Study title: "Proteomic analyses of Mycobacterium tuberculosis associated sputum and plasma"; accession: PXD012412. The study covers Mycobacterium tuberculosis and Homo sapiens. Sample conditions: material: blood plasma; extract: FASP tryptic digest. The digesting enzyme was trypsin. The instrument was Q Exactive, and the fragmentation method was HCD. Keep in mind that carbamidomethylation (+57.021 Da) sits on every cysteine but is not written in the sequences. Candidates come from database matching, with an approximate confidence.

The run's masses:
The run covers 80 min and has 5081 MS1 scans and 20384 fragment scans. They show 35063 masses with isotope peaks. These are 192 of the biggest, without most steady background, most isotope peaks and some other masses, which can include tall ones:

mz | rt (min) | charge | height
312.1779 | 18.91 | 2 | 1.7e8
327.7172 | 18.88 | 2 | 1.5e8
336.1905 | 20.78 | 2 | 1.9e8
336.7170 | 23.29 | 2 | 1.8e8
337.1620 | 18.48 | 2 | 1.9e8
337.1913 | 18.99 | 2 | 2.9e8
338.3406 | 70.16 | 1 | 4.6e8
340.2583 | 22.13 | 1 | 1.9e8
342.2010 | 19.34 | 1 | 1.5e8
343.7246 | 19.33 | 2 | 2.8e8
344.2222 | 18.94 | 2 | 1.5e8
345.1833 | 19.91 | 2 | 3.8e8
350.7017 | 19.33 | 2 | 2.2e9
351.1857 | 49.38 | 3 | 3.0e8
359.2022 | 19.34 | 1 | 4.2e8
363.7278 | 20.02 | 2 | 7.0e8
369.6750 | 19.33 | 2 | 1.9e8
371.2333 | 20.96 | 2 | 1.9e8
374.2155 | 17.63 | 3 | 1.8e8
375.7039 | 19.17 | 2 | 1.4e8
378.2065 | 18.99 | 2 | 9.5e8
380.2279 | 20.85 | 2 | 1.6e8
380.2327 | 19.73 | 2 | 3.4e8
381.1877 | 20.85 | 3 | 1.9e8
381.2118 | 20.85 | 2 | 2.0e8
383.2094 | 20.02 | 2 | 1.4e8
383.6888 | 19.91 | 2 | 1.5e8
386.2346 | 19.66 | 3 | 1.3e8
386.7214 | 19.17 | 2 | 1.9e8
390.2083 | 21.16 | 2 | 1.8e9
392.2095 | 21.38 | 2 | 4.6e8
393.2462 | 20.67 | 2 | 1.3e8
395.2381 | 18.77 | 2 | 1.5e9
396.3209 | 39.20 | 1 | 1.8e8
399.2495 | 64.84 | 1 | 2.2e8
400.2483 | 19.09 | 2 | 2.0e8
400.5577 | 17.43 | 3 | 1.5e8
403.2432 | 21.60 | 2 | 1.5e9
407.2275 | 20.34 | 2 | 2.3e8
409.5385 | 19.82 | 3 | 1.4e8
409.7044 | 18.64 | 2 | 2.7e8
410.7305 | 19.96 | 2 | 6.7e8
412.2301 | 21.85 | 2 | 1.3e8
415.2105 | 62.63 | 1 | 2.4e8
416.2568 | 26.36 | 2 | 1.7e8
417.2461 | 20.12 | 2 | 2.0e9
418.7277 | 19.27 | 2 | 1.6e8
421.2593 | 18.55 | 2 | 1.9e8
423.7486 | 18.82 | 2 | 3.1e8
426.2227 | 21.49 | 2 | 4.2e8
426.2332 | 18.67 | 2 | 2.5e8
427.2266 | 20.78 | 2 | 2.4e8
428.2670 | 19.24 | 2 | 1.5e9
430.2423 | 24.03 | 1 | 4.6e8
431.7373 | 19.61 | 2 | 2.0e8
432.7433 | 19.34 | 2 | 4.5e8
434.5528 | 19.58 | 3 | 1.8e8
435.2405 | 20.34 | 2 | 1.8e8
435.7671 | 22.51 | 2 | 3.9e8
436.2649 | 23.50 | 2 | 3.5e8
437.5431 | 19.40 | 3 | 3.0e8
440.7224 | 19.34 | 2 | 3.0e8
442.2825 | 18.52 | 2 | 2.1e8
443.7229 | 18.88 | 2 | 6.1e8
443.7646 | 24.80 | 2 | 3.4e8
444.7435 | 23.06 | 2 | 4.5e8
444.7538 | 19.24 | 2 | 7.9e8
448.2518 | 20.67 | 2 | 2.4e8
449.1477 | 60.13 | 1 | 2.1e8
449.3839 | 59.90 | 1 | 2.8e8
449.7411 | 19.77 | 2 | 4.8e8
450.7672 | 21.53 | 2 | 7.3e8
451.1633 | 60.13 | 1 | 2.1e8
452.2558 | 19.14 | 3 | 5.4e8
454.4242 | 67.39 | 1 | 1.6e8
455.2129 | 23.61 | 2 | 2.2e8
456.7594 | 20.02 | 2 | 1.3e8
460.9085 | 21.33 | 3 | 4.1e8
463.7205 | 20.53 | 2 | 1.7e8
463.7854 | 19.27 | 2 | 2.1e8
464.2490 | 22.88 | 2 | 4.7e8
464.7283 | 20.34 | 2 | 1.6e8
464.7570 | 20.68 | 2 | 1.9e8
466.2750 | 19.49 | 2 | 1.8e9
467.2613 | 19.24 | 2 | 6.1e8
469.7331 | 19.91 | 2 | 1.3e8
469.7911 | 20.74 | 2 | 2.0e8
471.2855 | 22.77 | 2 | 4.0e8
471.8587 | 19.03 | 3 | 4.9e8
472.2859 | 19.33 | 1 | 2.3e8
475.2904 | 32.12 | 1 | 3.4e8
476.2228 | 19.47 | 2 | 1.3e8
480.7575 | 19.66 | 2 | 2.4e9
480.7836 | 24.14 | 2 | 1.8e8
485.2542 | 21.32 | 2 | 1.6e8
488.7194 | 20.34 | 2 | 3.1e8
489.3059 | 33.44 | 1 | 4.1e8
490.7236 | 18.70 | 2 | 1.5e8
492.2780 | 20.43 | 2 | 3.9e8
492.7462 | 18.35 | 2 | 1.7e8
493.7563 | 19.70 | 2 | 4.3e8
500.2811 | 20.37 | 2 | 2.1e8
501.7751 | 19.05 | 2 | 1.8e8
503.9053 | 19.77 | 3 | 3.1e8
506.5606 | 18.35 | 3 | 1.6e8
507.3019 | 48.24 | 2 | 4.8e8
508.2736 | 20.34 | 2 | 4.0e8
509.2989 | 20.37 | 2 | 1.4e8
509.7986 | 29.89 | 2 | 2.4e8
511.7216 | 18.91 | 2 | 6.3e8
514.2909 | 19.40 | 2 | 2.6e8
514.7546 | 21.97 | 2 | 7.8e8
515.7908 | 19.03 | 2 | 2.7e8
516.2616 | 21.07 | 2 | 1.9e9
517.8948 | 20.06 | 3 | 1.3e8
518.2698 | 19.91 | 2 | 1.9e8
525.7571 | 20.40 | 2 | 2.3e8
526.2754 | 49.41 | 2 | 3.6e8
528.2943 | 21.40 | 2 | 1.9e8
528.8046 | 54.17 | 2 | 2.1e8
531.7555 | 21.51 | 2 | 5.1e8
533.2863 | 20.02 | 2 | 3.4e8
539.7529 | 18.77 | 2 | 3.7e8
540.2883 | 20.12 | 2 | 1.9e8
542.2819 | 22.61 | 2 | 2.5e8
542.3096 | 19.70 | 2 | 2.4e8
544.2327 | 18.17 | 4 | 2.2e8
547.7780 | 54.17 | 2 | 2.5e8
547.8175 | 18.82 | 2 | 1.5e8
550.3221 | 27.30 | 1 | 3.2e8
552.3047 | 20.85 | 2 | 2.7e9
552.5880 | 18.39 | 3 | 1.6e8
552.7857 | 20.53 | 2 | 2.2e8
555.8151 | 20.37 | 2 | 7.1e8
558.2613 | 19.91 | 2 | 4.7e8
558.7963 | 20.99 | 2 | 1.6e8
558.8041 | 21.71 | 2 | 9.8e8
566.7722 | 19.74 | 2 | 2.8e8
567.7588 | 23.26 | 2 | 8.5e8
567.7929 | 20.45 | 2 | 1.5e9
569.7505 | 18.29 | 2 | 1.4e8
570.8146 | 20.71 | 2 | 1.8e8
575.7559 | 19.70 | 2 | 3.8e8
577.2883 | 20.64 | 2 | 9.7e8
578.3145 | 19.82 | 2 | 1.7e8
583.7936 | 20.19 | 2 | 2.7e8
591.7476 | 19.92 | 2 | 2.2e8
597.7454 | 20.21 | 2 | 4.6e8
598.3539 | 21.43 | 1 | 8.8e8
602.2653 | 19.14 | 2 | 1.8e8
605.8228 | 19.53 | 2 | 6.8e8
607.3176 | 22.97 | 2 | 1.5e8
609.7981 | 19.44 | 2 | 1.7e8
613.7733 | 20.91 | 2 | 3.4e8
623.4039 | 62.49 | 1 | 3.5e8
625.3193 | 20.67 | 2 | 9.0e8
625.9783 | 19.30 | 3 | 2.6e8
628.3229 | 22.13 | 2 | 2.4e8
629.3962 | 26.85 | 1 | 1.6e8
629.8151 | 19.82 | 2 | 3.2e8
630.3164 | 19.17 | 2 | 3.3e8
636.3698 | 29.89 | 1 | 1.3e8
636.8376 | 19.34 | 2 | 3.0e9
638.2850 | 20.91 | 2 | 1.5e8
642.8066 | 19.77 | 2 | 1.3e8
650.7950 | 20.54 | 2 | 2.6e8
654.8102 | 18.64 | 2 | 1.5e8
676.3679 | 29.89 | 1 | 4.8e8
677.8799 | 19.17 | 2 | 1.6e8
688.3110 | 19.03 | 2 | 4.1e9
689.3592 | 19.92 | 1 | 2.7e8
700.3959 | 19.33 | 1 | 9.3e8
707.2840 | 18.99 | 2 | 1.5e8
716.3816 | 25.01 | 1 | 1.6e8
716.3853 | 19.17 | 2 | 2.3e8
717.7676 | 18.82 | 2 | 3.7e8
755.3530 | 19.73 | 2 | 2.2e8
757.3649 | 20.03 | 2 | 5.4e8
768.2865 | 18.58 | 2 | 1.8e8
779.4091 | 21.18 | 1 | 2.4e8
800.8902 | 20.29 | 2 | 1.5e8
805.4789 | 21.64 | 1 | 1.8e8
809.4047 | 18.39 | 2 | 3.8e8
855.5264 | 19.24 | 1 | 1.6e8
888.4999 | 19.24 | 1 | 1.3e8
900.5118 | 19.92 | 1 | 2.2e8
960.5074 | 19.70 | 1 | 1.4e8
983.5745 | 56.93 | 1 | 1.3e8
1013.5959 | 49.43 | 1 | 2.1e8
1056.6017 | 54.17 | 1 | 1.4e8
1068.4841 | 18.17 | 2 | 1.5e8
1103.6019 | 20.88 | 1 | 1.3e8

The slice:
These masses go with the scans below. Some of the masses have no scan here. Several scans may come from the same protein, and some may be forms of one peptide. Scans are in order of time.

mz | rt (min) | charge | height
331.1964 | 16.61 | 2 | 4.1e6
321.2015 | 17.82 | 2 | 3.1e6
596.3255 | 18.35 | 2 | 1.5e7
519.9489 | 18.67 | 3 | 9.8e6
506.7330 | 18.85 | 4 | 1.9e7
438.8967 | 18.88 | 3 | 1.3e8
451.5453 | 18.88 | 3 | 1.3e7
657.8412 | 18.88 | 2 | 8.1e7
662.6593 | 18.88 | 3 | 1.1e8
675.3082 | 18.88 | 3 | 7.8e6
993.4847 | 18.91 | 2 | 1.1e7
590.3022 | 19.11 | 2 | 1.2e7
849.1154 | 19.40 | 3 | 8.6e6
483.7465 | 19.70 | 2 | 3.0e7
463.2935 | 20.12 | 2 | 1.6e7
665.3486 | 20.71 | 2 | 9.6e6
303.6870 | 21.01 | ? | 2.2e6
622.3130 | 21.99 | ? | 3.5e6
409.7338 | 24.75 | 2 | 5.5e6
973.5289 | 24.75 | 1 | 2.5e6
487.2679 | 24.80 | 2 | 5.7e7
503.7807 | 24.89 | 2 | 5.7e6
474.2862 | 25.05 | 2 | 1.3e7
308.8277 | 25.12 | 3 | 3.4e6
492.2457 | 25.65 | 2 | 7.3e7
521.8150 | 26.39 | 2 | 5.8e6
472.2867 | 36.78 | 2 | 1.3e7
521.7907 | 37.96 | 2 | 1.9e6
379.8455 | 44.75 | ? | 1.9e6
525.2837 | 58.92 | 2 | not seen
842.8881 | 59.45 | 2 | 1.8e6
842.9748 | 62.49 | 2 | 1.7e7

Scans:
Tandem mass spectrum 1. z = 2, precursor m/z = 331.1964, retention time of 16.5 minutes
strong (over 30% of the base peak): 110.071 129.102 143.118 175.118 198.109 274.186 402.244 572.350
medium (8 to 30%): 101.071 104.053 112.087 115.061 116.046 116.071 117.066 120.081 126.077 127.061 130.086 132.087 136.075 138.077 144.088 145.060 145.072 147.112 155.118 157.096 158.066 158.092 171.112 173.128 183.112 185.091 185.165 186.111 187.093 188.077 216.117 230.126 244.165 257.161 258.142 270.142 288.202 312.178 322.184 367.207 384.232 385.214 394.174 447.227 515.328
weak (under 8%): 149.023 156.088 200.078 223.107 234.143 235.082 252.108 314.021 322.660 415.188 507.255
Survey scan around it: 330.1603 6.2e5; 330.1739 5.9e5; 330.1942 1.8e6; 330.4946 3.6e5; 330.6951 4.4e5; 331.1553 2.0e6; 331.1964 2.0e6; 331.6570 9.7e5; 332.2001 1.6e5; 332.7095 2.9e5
Assigned peaks:
402.244 → y4
175.118 → y1
143.118 → a2
274.186 → y2
158.092 → y1-17
385.214 → y4-17
258.142 → b3
384.232 → y4-18
257.161 → y2-17
171.112 → b2
112.087 → imm. R-17
Best hit: LGSGAVR with an M+2 precursor
Confidence: 50%
Next best: LGSGGLR with an M+2 precursor (10%)

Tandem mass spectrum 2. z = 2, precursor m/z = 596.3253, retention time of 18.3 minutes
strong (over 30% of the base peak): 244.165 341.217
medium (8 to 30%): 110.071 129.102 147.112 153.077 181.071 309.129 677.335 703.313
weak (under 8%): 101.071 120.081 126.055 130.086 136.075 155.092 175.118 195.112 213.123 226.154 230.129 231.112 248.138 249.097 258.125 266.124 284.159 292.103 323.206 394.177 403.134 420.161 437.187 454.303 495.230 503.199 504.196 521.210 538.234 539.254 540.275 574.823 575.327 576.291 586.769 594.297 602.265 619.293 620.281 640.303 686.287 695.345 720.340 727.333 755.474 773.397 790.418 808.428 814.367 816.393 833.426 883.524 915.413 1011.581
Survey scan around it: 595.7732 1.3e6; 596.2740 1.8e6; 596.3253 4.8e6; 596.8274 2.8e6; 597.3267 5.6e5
Assigned peaks:
341.217 → y3
244.165 → y2
110.071 → imm. H
153.077 → a1
147.112 → y1
181.071 → b1
129.102 → y1-18
309.129 → b2
720.340 → b6-18
226.154 → y2-18
420.161 → b3-17
292.103 → b2-17
323.206 → y3-18
130.086 → y1-17
195.112 → internal-PP
521.210 → b4-17
883.524 → y8
620.281 → b5-17
1011.581 → y9
538.234 → b4
619.293 → b5-18
101.071 → imm. Q
454.303 → y4
437.187 → b3
833.426 → b7-18
Best hit: [+43.0058]-HQQTVTIPPK
Confidence: 90%

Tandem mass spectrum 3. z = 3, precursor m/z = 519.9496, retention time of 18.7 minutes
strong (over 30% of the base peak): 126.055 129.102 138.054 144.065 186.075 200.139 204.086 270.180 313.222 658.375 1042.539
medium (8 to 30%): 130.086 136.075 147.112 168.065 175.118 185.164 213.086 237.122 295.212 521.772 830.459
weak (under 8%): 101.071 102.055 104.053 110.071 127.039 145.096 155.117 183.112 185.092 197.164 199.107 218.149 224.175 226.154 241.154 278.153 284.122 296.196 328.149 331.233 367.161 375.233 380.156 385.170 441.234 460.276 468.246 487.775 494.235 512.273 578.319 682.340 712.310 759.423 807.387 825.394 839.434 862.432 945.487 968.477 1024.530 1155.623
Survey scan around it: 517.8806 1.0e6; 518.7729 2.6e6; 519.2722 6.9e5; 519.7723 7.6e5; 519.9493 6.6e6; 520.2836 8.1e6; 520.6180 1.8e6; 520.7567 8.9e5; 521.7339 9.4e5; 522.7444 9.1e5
Assigned peaks: none made
Best hit: no reliable match

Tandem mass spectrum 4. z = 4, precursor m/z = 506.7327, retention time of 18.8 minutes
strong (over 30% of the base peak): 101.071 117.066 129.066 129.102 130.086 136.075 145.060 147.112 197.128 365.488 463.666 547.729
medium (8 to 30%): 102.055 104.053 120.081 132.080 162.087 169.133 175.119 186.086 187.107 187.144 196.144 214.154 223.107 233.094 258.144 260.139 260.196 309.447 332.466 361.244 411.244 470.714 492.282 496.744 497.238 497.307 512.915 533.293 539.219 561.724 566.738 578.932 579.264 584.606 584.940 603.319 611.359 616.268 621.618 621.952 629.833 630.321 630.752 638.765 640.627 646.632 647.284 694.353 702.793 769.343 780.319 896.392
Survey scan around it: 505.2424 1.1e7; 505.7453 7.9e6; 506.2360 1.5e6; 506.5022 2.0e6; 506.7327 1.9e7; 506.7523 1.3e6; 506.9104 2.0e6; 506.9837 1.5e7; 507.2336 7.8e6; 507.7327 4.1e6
Assigned peaks:
129.102 → y1-18
147.112 → y1
130.086 → y1-17
101.071 → imm. Q
145.060 → b2
117.066 → a2
463.666 → b8^2
104.053 → imm. M
584.940 → y15^3 isotope
638.765 → b12^2
361.244 → y3
260.196 → y2
492.282 → y4
584.606 → y15^3
603.319 → y5-17
561.724 → b10^2
702.793 → b13^2
Best hit: SGQSEDRQPVPGQQMTLK plus a calcium ion in place of two protons (+37.947 Da), site not determined
Confidence: 90%

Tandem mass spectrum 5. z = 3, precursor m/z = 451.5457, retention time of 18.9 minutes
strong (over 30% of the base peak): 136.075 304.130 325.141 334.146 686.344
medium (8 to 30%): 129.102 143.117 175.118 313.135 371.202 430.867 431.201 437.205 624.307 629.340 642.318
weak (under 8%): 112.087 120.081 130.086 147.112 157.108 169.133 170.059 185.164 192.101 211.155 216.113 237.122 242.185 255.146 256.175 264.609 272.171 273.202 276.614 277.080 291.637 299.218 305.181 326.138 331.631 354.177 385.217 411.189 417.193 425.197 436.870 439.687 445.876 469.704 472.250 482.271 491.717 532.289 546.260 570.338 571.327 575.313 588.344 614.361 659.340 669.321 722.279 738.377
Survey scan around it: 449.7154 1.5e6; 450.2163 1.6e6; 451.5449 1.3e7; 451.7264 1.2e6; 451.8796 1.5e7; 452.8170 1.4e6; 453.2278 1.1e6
Assigned peaks:
136.075 → imm. Y
371.202 → b3
175.118 → y1
629.340 → y5
112.087 → imm. R-17
472.250 → b4
120.081 → b2-17^2
272.171 → y2
256.175 → b2
532.289 → y4
354.177 → b3-17
491.717 → y8^2
255.146 → y2-17
157.108 → y1-18
Best hit: RVDTVDPPYPR, carrying a calcium ion in place of two protons (+37.947 Da) at an undetermined site
Confidence: 75%

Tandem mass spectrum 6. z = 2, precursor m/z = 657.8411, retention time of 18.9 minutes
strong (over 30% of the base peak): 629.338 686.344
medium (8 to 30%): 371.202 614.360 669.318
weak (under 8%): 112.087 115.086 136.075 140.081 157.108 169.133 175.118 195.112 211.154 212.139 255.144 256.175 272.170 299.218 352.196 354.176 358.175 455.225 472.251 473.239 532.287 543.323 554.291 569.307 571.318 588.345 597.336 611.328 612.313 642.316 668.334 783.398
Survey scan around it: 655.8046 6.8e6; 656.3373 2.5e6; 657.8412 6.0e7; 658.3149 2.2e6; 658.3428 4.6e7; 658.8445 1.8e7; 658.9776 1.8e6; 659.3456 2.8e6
Assigned peaks:
629.338 → y5
686.344 → b6
371.202 → b3
669.318 → b6-17
612.313 → y5-17
255.144 → y2-17
272.170 → y2
358.175 → internal-PPY
472.251 → b4
136.075 → imm. Y
571.318 → b5
354.176 → b3-17
112.087 → imm. R-17
455.225 → b4-17
175.118 → y1
532.287 → y4
157.108 → y1-18
668.334 → b6-18
543.323 → a5
256.175 → b2
554.291 → b5-17
195.112 → internal-PP
783.398 → b7
Best hit: RVDTVDPPYPR
Confidence: 99%

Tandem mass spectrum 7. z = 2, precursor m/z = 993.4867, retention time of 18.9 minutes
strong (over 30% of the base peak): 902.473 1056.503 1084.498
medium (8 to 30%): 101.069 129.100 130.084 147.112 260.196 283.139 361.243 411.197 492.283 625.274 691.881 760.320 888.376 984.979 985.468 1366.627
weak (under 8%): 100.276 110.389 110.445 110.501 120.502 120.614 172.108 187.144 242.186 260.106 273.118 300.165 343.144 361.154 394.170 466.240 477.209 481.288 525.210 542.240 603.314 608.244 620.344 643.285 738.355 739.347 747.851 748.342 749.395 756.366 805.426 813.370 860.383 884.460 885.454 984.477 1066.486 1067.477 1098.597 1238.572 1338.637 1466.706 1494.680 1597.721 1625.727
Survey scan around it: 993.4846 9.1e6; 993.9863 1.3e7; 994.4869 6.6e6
Relative to scan 4, this peptide measures about 37.94 Da lighter. Recurring here: that scan's y1, y2, y3 and y4.
Assigned peaks:
1084.498 → b10
902.473 → y8
1056.503 → a10
411.197 → internal-PGQQ
283.139 → internal-PGQ
361.243 → y3
147.112 → y1
888.376 → b8
984.979 → parent-17^2
492.283 → y4
260.196 → y2
760.320 → b7
129.100 → y1-18
691.881 → y12^2
1366.627 → b13
130.084 → y1-17
101.069 → imm. Q
1098.597 → y10
984.477 → parent-18^2
542.240 → internal-PGQQM
643.285 → internal-PGQQMT
860.383 → a8
885.454 → y8-17
884.460 → y8-18
620.344 → y5
747.851 → b14^2
1494.680 → b14
1067.477 → b10-17
749.395 → y13^2
1238.572 → b12
481.288 → internal-RQPV
343.144 → internal-QMT-18
805.426 → y7
1625.727 → b15
813.370 → b15^2
603.314 → y5-17
1338.637 → a13
273.118 → b3
260.106 → internal-QM
1066.486 → b10-18
361.154 → internal-QMT
242.186 → y2-18
Best hit: SGQSEDRQPVPGQQMTLK
Confidence: 99%

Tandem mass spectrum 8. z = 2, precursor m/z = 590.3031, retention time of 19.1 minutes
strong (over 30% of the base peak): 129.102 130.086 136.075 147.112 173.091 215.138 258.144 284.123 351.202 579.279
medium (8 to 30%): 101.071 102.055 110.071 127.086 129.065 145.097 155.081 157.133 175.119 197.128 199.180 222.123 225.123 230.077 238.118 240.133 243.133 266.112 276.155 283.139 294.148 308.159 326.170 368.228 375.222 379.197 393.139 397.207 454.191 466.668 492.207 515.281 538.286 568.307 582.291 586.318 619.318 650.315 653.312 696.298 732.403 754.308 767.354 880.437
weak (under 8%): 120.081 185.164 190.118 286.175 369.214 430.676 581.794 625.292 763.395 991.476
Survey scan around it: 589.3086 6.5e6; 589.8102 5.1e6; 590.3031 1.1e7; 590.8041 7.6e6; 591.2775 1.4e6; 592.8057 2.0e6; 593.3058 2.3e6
Assigned peaks:
129.102 → y1-18
147.112 → y1
258.144 → y2-18
136.075 → imm. Y
130.086 → y1-17
276.155 → y2
767.354 → y6
393.139 → internal-NDY
102.055 → imm. E
375.222 → y3
538.286 → y4
283.139 → b2-17
880.437 → y7
101.071 → imm. Q
653.312 → y5
582.291 → parent-17^2 isotope
492.207 → internal-NDYV
991.476 → y8-17
625.292 → b5-17
581.794 → parent-17^2
Best hit: [+43.0058]-KQINDYVEK
Confidence: 90%

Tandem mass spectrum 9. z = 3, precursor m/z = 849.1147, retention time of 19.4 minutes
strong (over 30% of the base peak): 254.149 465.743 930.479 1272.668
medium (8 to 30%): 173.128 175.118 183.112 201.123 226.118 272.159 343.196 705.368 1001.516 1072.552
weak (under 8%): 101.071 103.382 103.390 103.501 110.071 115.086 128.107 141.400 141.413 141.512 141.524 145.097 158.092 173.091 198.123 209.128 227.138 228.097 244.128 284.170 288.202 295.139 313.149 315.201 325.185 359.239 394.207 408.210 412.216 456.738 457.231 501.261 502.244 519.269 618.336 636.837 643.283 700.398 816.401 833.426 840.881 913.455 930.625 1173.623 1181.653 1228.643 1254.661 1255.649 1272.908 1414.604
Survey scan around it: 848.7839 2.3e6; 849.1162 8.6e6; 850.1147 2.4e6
Assigned peaks: none made
Best hit: no reliable match

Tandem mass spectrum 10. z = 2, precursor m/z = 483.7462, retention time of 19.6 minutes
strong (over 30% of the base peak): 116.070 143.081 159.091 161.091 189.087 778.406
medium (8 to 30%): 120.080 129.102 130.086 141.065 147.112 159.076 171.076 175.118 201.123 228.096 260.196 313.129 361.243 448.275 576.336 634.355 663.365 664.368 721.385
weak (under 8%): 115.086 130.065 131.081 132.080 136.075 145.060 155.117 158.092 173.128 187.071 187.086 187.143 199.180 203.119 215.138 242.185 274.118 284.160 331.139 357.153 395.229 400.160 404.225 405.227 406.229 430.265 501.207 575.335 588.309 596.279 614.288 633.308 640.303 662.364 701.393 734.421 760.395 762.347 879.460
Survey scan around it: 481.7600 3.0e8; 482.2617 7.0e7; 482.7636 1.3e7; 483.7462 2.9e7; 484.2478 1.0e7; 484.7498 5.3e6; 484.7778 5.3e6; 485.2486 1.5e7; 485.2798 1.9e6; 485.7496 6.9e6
Assigned peaks:
161.091 → a2
778.406 → y7
159.091 → imm. W
189.087 → b2
147.112 → y1
448.275 → y4
129.102 → y1-18
171.076 → b2-18
130.086 → y1-17
260.196 → y2
361.243 → y3
721.385 → y6
634.355 → y5
159.076 → internal-TG
228.096 → b3-18
141.065 → internal-TG-18
313.129 → internal-GSW-18
274.118 → internal-SW
501.207 → b5-18
760.395 → y7-18
131.081 → internal-TG-28
145.060 → internal-GS
187.143 → internal-TL-28
331.139 → internal-GSW
430.265 → y4-18
879.460 → y8
215.138 → internal-TL
242.185 → y2-18
Best hit: STGSWSTLK
Confidence: 99%

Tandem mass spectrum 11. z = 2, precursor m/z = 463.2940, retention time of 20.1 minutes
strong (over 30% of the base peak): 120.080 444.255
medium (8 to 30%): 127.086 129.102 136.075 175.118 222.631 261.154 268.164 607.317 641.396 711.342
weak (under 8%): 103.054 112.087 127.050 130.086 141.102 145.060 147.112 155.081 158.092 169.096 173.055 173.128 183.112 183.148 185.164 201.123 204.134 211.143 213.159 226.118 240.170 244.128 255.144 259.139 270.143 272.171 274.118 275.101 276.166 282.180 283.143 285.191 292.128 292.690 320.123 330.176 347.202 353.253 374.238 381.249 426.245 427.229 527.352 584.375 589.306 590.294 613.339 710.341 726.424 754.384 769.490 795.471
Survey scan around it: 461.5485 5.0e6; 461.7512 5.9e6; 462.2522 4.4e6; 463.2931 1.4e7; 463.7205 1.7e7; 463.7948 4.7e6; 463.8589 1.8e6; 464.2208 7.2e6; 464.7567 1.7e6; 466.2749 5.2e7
Assigned peaks:
129.102 → a1
641.396 → y6
268.164 → b2-17
261.154 → y2
147.112 → y1
130.086 → y1-17
374.238 → y3
584.375 → y5
285.191 → b2
769.490 → y7
244.128 → y2-17
292.690 → y5^2
Best hit: [+43.0058]-LKGPLLNK
Confidence: 90%

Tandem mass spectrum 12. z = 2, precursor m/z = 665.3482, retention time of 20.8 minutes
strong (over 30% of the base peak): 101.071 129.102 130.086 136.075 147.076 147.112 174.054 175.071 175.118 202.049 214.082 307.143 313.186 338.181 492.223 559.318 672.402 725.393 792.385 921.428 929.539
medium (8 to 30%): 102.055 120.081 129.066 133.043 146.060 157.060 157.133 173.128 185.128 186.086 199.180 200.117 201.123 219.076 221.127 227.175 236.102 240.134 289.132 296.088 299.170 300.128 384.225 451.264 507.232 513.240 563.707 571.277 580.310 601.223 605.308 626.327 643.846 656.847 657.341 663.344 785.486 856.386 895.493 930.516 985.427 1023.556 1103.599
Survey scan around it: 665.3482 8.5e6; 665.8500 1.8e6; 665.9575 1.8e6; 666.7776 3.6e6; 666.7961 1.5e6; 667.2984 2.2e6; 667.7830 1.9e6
Assigned peaks:
129.102 → y1-18
147.112 → y1
307.143 → y2
130.086 → y1-17
101.071 → imm. Q
492.223 → y4
725.393 → b6
102.055 → imm. E
133.043 → imm. C(cam)
626.327 → b5
200.117 → b1
895.493 → b8
605.308 → y5
1023.556 → b9
289.132 → y2-18
513.240 → b4
Best hit: [+43.0058]-RPSEIVIGQCK
Confidence: 55%

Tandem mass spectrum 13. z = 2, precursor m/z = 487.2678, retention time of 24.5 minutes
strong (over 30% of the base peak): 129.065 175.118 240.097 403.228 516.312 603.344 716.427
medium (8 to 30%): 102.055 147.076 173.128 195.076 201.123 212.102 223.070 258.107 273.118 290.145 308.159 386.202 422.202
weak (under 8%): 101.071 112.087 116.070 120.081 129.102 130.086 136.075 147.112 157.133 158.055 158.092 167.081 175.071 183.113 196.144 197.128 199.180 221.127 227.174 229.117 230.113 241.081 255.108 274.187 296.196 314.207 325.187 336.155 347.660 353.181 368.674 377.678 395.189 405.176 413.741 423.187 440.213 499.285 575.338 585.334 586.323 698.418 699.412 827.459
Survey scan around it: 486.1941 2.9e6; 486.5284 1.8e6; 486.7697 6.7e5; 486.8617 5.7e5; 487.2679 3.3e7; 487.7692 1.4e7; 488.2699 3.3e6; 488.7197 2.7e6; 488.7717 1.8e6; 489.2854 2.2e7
Assigned peaks:
603.344 → y5
175.118 → y1
716.427 → y6
240.097 → b2-18
403.228 → y3
516.312 → y4
102.055 → a1
290.145 → y2
258.107 → b2
201.123 → internal-LS
173.128 → internal-LS-28
273.118 → y2-17
386.202 → y3-17
158.092 → y1-17
241.081 → b2-17
353.181 → b3-18
296.196 → internal-LSL-18
827.459 → y7-17
585.334 → y5-18
698.418 → y6-18
229.117 → internal-LD
440.213 → b4-18
112.087 → imm. R-17
314.207 → internal-LSL
183.113 → internal-LS-18
230.113 → a2
586.323 → y5-17
199.180 → internal-LL-28
413.741 → y7-18^2
499.285 → y4-17
101.071 → imm. Q
227.174 → internal-LL
Best hit: EQLSLLDR
Confidence: 99%

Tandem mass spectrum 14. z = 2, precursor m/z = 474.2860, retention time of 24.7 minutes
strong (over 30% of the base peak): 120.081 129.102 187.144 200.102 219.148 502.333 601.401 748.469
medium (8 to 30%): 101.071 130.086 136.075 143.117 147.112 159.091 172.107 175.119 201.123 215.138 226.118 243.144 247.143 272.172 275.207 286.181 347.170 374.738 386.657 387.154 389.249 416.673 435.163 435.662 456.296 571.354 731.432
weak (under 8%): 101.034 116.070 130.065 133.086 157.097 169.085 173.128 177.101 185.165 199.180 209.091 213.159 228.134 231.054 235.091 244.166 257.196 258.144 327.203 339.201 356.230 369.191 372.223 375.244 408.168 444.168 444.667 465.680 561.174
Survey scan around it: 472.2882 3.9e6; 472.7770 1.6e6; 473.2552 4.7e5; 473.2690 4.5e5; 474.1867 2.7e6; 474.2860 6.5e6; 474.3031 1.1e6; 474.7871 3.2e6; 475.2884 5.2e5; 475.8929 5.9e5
Assigned peaks:
120.081 → imm. F
129.102 → y1-18
502.333 → y4
748.469 → y6
200.102 → b2
219.148 → internal-VF-28
601.401 → y5
147.112 → y1
389.249 → y3
243.144 → internal-NK
247.143 → internal-VF
275.207 → y2
130.086 → y1-17
347.170 → b3
172.107 → a2
374.738 → y6^2
372.223 → y3-17
185.165 → internal-VL-28
356.230 → internal-LNK
228.134 → internal-LN
213.159 → internal-VL
101.034 → b1
327.203 → internal-VLN
257.196 → y2-18
Best hit: [+43.0058]-GVFVLNKK
Confidence: 90%

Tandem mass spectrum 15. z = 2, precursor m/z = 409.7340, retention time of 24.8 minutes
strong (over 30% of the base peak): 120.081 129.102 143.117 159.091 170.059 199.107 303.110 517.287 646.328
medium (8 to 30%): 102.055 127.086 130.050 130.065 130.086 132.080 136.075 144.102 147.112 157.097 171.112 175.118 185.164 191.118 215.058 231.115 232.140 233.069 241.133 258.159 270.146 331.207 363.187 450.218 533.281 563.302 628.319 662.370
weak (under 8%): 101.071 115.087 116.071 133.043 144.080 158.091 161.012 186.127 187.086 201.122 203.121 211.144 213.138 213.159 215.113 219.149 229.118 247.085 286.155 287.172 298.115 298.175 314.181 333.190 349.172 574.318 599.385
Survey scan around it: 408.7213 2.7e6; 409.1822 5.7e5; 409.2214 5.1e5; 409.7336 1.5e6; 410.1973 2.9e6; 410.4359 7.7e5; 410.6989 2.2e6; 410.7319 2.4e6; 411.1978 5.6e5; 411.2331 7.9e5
Assigned peaks: none made
Best hit: no reliable match

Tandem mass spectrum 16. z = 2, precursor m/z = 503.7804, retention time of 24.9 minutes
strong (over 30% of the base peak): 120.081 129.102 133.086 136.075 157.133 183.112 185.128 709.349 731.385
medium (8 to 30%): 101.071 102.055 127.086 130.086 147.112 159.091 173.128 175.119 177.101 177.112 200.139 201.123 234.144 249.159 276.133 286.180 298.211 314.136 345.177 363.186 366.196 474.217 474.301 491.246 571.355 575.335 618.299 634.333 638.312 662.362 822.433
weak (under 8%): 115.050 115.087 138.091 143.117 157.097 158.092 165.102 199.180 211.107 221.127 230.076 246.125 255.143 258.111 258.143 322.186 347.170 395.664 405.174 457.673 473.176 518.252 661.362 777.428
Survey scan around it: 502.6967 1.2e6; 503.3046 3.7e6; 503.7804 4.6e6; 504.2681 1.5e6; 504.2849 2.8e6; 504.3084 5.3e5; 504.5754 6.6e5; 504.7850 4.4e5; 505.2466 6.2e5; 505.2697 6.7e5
Assigned peaks:
157.133 → a2
129.102 → y1-18
120.081 → imm. F
185.128 → b2
709.349 → y6
638.312 → y5
147.112 → y1
822.433 → y7
130.086 → y1-17
234.144 → y2
101.071 → imm. Q
345.177 → y3-18
363.186 → y3
474.217 → y4-17
298.211 → b3
102.055 → imm. E
491.246 → y4
347.170 → internal-AFQ
246.125 → y4^2
405.174 → internal-FQE
Best hit: ALLAFQESK
Confidence: 99%

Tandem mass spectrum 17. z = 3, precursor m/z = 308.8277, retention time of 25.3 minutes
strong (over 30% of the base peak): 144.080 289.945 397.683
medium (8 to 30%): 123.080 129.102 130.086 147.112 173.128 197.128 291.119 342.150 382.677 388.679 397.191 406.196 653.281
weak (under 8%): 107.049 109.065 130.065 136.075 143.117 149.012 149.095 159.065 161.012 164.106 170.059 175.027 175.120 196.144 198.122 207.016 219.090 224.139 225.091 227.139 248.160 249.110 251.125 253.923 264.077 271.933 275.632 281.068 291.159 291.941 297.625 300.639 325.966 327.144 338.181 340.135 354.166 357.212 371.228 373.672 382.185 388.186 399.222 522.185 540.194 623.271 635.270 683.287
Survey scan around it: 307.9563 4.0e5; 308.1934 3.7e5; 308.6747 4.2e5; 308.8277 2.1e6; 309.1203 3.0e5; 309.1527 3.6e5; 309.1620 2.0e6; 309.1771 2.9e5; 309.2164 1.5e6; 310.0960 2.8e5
Assigned peaks: none made
Best hit: no reliable match

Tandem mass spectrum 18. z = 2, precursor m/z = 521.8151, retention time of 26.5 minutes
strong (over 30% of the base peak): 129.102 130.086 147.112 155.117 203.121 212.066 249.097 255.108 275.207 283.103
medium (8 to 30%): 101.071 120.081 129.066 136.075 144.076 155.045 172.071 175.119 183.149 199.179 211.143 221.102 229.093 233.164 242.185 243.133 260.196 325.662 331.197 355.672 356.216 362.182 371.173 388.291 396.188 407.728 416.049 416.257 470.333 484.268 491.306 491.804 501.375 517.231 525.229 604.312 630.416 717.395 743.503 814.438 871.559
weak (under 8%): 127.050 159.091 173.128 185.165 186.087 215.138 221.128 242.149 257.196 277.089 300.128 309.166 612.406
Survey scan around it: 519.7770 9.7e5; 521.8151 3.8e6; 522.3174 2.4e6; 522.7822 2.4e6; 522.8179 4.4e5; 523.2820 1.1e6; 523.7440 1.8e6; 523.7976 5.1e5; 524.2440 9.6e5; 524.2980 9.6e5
Assigned peaks:
129.102 → y1-18
147.112 → y1
275.207 → y2
283.103 → b3-17
130.086 → y1-17
212.066 → b2-17
172.071 → b1
144.076 → a1
229.093 → b2
630.416 → y5
871.559 → y8
101.071 → imm. Q
356.216 → internal-LEL
743.503 → y6
501.375 → y4
388.291 → y3
396.188 → b4-17
525.229 → b5-17
612.406 → y5-18
300.128 → b3
242.149 → internal-GAL
257.196 → y2-18
Best hit: [+43.0058]-QGALELIKK
Confidence: 65%

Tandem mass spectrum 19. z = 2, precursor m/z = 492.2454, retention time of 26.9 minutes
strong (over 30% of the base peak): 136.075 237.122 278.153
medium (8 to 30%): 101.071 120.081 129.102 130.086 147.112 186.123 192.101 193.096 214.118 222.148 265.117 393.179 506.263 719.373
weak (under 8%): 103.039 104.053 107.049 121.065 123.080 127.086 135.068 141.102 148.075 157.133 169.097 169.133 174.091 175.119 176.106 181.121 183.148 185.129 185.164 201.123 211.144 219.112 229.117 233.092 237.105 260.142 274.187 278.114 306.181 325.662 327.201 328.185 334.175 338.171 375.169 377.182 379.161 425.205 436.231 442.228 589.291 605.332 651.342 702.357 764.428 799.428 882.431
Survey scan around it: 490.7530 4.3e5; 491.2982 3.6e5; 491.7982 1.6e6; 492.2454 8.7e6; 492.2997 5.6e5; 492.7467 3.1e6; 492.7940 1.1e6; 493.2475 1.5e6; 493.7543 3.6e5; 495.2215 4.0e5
Assigned peaks:
237.122 → a2
136.075 → imm. Y
278.153 → y2
186.123 → internal-NV-28
147.112 → y1
214.118 → internal-NV
129.102 → y1-18
719.373 → y6
393.179 → y3
506.263 → y4
130.086 → y1-17
265.117 → b2
442.228 → internal-NVLD
104.053 → imm. M
278.114 → internal-YN
605.332 → y5
328.185 → internal-VLD
327.201 → internal-NVL
379.161 → b3
229.117 → internal-LD
260.142 → y2-18
882.431 → y7
375.169 → y3-18
201.123 → internal-LD-28
377.182 → internal-YNV
Best hit: TYNVLDMK
Confidence: 99%

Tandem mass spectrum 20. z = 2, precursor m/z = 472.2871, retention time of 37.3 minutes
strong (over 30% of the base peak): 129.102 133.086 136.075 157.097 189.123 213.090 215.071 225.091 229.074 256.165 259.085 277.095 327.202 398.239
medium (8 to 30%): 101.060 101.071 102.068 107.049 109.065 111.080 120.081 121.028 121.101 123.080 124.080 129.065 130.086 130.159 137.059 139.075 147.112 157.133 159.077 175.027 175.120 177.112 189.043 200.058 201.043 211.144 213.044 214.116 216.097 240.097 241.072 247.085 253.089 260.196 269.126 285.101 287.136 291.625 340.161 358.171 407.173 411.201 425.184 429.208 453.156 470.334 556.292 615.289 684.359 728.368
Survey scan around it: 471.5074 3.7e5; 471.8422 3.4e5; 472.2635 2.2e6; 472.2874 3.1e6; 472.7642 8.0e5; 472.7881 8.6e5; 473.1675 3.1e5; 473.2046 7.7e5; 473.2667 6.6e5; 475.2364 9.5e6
Assigned peaks: none made
Best hit: none found

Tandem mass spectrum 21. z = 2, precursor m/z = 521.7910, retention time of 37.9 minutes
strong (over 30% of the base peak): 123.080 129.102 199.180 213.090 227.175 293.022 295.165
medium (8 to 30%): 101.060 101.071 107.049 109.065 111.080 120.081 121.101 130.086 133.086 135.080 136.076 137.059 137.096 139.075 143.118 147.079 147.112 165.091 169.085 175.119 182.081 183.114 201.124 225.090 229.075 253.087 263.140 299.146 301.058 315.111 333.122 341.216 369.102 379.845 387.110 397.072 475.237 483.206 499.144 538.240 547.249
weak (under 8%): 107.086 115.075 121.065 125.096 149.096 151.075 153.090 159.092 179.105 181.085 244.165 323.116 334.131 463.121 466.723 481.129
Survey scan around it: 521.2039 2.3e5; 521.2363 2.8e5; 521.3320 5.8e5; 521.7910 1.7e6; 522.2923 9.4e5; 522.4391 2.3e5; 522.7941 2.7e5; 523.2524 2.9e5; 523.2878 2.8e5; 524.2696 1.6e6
Assigned peaks: none made
Best hit: no reliable match

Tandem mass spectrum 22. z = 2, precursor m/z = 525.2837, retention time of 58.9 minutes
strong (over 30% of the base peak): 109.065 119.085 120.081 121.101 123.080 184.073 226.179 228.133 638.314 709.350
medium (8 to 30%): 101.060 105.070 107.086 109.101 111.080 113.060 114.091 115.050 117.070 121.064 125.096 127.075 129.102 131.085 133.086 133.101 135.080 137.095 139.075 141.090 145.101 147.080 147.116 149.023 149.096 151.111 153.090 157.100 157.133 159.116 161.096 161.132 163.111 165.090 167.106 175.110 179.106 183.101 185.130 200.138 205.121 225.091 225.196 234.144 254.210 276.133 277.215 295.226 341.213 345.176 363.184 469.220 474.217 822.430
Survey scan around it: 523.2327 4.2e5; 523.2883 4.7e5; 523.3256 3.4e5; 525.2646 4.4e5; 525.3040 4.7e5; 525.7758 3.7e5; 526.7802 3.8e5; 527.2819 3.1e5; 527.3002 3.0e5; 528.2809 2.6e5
Against scan 16, the neutral mass is about 43.01 Da heavier. Recurring here: scan 16's y2, y3, y5, y6 and y7. Moved by the same mass: scan 16's b2 to 228.133, b3 to 341.213.
Assigned peaks:
228.133 → b2
709.350 → y6
120.081 → imm. F
638.314 → y5
822.430 → y7
234.144 → y2
345.176 → y3-18
129.102 → y1-18
115.050 → b1
341.213 → b3
200.138 → a2
363.184 → y3
474.217 → y4-17
Best hit: [+43.0058]-ALLAFQESK
Confidence: 85%

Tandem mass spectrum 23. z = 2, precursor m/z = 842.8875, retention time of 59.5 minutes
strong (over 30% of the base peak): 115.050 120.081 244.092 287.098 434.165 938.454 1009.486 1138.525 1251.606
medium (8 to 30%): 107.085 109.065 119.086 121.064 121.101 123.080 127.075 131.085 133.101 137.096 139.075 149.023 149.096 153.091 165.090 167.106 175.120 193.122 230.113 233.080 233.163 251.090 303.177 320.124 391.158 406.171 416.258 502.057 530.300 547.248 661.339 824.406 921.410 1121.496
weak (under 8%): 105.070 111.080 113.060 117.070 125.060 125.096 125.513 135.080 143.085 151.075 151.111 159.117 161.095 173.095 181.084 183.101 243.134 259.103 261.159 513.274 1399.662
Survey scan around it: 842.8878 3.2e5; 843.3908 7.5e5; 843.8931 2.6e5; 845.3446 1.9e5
Assigned peaks:
287.098 → b3
120.081 → imm. F
1009.486 → y8
1138.525 → y9
434.165 → b4
938.454 → y7
115.050 → b1
1251.606 → y10
824.406 → y6
661.339 → y5
175.120 → y1
406.171 → a4
530.300 → y4
320.124 → internal-GDF
1121.496 → y9-17
233.163 → internal-FL-28
303.177 → y2
416.258 → y3
921.410 → y7-17
547.248 → b5
259.103 → a3
261.159 → internal-FL
243.134 → internal-LE
513.274 → y4-17
Best hit: [+43.0058]-AGDFLEANYMNLQR
Confidence: 85%

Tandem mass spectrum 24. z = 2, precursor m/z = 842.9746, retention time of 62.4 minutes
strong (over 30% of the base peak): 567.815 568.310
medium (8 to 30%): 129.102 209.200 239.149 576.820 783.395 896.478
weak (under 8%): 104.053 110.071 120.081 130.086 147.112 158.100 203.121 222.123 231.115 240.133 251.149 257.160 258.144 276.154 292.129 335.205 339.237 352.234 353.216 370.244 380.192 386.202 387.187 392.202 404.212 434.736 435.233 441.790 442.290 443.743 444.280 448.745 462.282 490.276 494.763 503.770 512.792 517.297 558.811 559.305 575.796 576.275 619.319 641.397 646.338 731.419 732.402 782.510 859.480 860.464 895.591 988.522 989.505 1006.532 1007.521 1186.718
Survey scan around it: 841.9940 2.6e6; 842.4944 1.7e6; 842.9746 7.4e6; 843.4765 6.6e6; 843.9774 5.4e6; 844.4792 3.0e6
Assigned peaks: none made
Best hit: unidentified

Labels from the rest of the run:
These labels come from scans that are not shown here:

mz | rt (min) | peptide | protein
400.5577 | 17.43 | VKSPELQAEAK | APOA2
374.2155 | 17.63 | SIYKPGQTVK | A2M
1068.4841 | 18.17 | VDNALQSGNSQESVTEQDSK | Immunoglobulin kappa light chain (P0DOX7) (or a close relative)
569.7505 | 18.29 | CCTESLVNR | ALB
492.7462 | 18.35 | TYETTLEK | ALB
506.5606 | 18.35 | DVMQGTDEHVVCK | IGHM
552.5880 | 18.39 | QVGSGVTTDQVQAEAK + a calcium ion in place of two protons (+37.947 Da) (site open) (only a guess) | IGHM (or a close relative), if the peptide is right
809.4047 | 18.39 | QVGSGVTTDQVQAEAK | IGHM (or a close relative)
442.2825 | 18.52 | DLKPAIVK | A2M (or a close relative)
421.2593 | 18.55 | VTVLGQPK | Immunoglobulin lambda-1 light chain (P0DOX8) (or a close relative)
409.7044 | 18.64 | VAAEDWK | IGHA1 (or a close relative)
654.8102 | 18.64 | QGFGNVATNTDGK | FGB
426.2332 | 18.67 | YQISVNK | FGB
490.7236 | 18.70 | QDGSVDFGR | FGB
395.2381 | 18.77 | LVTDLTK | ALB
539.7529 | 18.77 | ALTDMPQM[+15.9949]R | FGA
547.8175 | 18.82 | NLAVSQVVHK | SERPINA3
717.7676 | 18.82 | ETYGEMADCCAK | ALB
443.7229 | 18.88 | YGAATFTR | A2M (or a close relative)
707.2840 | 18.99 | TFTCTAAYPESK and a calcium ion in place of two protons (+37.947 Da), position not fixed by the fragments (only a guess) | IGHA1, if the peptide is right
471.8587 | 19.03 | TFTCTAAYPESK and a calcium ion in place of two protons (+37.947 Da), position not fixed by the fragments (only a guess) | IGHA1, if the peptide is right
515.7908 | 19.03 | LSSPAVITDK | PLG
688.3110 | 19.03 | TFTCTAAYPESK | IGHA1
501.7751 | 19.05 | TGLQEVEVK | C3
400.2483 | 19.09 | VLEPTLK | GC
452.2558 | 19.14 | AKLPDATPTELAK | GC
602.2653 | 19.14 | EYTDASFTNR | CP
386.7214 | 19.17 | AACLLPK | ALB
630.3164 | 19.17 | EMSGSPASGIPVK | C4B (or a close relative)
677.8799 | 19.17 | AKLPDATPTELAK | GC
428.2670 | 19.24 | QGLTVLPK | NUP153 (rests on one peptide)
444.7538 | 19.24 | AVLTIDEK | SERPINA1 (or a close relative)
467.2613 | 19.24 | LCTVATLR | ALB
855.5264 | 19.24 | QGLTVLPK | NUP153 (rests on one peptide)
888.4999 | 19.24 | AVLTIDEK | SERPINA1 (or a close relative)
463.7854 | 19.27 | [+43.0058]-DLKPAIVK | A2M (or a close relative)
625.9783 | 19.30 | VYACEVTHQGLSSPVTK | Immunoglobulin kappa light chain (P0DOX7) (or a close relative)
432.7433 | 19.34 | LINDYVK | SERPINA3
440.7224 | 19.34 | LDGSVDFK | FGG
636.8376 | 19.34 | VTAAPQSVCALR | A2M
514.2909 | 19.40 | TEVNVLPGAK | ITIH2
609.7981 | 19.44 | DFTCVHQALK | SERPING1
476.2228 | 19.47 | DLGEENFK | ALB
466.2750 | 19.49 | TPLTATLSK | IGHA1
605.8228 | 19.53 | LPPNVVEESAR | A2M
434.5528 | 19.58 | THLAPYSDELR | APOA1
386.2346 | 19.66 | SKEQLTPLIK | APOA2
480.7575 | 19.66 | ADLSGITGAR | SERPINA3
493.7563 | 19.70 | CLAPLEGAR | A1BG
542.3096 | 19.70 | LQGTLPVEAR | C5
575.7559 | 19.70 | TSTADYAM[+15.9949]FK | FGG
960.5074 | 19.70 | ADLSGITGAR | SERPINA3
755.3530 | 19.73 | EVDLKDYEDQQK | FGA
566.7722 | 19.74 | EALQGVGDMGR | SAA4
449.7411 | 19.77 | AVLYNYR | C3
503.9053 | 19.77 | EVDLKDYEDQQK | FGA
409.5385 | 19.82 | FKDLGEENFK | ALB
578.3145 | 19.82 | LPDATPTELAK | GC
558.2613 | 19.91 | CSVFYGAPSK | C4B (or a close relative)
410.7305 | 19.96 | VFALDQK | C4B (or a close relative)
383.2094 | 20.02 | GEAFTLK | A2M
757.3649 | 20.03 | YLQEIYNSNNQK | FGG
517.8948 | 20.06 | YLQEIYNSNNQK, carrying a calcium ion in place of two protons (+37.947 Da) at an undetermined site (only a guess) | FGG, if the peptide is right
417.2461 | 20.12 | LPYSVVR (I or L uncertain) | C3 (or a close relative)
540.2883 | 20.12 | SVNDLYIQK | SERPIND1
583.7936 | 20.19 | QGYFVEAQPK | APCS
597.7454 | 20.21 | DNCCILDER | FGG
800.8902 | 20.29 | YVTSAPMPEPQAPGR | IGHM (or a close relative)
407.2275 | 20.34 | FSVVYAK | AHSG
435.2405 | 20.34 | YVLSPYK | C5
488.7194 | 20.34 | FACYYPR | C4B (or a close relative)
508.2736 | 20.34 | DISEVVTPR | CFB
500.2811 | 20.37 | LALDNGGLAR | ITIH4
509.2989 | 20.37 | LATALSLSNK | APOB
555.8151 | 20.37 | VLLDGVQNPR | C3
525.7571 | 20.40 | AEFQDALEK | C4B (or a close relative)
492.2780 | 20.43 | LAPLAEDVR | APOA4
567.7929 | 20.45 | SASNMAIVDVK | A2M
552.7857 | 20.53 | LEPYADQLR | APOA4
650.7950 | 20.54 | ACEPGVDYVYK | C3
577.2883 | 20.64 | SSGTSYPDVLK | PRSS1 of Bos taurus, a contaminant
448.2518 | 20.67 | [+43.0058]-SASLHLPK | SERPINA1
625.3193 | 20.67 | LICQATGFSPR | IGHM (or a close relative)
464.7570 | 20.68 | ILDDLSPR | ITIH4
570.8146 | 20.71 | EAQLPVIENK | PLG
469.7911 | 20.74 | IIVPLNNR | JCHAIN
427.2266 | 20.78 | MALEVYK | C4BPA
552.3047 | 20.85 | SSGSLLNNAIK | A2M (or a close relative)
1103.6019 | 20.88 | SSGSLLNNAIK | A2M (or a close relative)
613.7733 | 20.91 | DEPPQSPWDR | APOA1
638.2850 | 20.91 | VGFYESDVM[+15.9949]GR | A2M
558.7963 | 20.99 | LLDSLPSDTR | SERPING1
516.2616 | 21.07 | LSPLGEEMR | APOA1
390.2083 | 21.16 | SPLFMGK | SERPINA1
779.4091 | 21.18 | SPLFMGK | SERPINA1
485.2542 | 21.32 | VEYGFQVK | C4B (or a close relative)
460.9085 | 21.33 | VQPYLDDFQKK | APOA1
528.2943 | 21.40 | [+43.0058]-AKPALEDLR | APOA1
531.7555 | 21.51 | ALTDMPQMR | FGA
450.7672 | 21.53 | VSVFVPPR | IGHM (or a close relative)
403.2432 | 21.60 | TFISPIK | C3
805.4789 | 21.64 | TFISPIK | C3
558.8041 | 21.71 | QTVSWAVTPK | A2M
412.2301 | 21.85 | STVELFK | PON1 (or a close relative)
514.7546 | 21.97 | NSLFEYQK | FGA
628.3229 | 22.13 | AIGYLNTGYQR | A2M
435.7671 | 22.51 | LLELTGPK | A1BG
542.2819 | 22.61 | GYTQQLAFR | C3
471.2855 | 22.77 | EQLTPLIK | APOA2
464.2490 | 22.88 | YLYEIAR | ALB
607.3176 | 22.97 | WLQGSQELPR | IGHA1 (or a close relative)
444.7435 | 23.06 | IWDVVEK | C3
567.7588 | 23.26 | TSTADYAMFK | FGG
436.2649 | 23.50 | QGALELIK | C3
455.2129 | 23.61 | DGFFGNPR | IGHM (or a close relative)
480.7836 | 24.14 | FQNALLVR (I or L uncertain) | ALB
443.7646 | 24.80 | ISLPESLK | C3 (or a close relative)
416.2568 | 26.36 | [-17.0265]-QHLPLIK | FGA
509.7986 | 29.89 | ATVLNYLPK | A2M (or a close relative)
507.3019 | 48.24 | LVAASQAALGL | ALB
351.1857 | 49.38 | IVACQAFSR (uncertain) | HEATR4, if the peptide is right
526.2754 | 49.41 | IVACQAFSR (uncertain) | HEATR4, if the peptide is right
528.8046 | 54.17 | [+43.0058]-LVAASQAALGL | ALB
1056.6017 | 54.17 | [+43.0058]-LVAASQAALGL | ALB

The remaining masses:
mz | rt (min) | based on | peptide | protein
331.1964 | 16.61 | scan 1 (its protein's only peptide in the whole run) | LGSGAVR with an M+2 precursor (uncertain) | Uncharacterized protein (A0A0E7YVR9), if the peptide is right (rests on one peptide)
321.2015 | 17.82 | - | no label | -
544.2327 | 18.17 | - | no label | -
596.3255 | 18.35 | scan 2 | [+43.0058]-HQQTVTIPPK | C3
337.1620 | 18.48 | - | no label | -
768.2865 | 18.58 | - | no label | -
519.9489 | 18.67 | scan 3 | no label | -
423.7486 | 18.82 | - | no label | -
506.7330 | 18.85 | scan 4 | SGQSEDRQPVPGQQMTLK + a calcium ion in place of two protons (+37.947 Da) (site open) | C3
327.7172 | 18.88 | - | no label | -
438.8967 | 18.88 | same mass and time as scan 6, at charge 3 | RVDTVDPPYPR | VTN
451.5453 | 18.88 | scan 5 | RVDTVDPPYPR, carrying a calcium ion in place of two protons (+37.947 Da) at an undetermined site (uncertain) | VTN, if the peptide is right
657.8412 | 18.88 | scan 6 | RVDTVDPPYPR | VTN
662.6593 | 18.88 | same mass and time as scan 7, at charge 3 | SGQSEDRQPVPGQQMTLK | C3
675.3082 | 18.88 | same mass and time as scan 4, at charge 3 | SGQSEDRQPVPGQQMTLK and a calcium ion in place of two protons (+37.947 Da), position not fixed by the fragments | C3
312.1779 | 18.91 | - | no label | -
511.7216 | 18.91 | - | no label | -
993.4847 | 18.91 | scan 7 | SGQSEDRQPVPGQQMTLK | C3
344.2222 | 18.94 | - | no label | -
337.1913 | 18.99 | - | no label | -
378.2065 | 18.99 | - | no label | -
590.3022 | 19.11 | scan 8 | [+43.0058]-KQINDYVEK | SERPINA1
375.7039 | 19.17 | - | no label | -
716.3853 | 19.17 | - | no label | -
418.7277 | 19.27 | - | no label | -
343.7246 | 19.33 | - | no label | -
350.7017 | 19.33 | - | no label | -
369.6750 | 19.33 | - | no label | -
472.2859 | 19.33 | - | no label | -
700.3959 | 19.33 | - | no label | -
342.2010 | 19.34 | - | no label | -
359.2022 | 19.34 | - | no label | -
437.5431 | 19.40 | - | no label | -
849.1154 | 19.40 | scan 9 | no label | -
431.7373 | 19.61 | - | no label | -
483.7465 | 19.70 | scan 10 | STGSWSTLK | CFB
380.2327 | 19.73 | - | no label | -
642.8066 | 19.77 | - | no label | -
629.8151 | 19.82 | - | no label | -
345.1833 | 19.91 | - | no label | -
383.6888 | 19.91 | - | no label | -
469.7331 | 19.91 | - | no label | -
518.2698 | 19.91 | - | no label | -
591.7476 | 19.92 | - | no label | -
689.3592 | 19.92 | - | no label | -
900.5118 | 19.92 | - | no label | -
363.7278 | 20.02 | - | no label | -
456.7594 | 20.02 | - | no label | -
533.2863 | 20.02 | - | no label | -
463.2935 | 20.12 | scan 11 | [+43.0058]-LKGPLLNK | C3
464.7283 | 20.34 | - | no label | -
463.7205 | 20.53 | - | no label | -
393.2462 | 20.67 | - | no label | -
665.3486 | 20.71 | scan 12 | [+43.0058]-RPSEIVIGQCK (uncertain) | HRG, if the peptide is right
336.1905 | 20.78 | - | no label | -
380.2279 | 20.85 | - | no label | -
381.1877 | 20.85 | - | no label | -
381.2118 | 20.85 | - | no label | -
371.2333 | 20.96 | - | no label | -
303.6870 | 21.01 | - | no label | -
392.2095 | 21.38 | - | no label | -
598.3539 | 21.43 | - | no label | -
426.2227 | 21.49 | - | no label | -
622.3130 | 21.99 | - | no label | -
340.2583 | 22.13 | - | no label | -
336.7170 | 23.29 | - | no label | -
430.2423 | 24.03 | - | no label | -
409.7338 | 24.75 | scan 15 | no label | -
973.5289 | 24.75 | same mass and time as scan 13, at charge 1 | EQLSLLDR | SERPINA3
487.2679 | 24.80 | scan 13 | EQLSLLDR | SERPINA3
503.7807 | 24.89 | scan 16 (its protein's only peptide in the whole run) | ALLAFQESK | C4BPB (rests on one peptide)
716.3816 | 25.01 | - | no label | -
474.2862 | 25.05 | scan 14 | [+43.0058]-GVFVLNKK | C3
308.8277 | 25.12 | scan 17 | no label | -
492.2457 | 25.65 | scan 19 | TYNVLDMK | C4B (or a close relative)
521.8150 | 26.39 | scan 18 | [+43.0058]-QGALELIKK (uncertain) | C3, if the peptide is right
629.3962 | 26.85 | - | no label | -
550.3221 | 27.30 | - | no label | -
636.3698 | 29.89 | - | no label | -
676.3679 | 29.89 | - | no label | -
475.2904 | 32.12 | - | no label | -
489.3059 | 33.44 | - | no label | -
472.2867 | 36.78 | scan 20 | no label | -
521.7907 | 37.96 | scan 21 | no label | -
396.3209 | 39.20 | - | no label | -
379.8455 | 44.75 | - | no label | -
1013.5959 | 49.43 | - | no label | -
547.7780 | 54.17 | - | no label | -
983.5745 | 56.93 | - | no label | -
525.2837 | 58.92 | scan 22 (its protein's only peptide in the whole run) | [+43.0058]-ALLAFQESK | C4BPB (rests on one peptide)
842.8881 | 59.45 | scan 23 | [+43.0058]-AGDFLEANYMNLQR | C3
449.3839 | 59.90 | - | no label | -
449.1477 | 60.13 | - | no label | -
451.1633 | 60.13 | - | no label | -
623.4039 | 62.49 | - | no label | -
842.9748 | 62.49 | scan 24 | no label | -
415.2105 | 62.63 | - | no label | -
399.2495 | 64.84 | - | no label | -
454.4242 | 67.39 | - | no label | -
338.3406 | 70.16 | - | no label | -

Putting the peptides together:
- Scans 2, 4, 7, 11, 14 and 23: 5 peptides of Complement C3 (C3, P01024). These scans cover residues 567-584, 601-608, 882-891, 1172-1185 and 1202-1209 of its 1663 residues. Scan 18 may belong here too.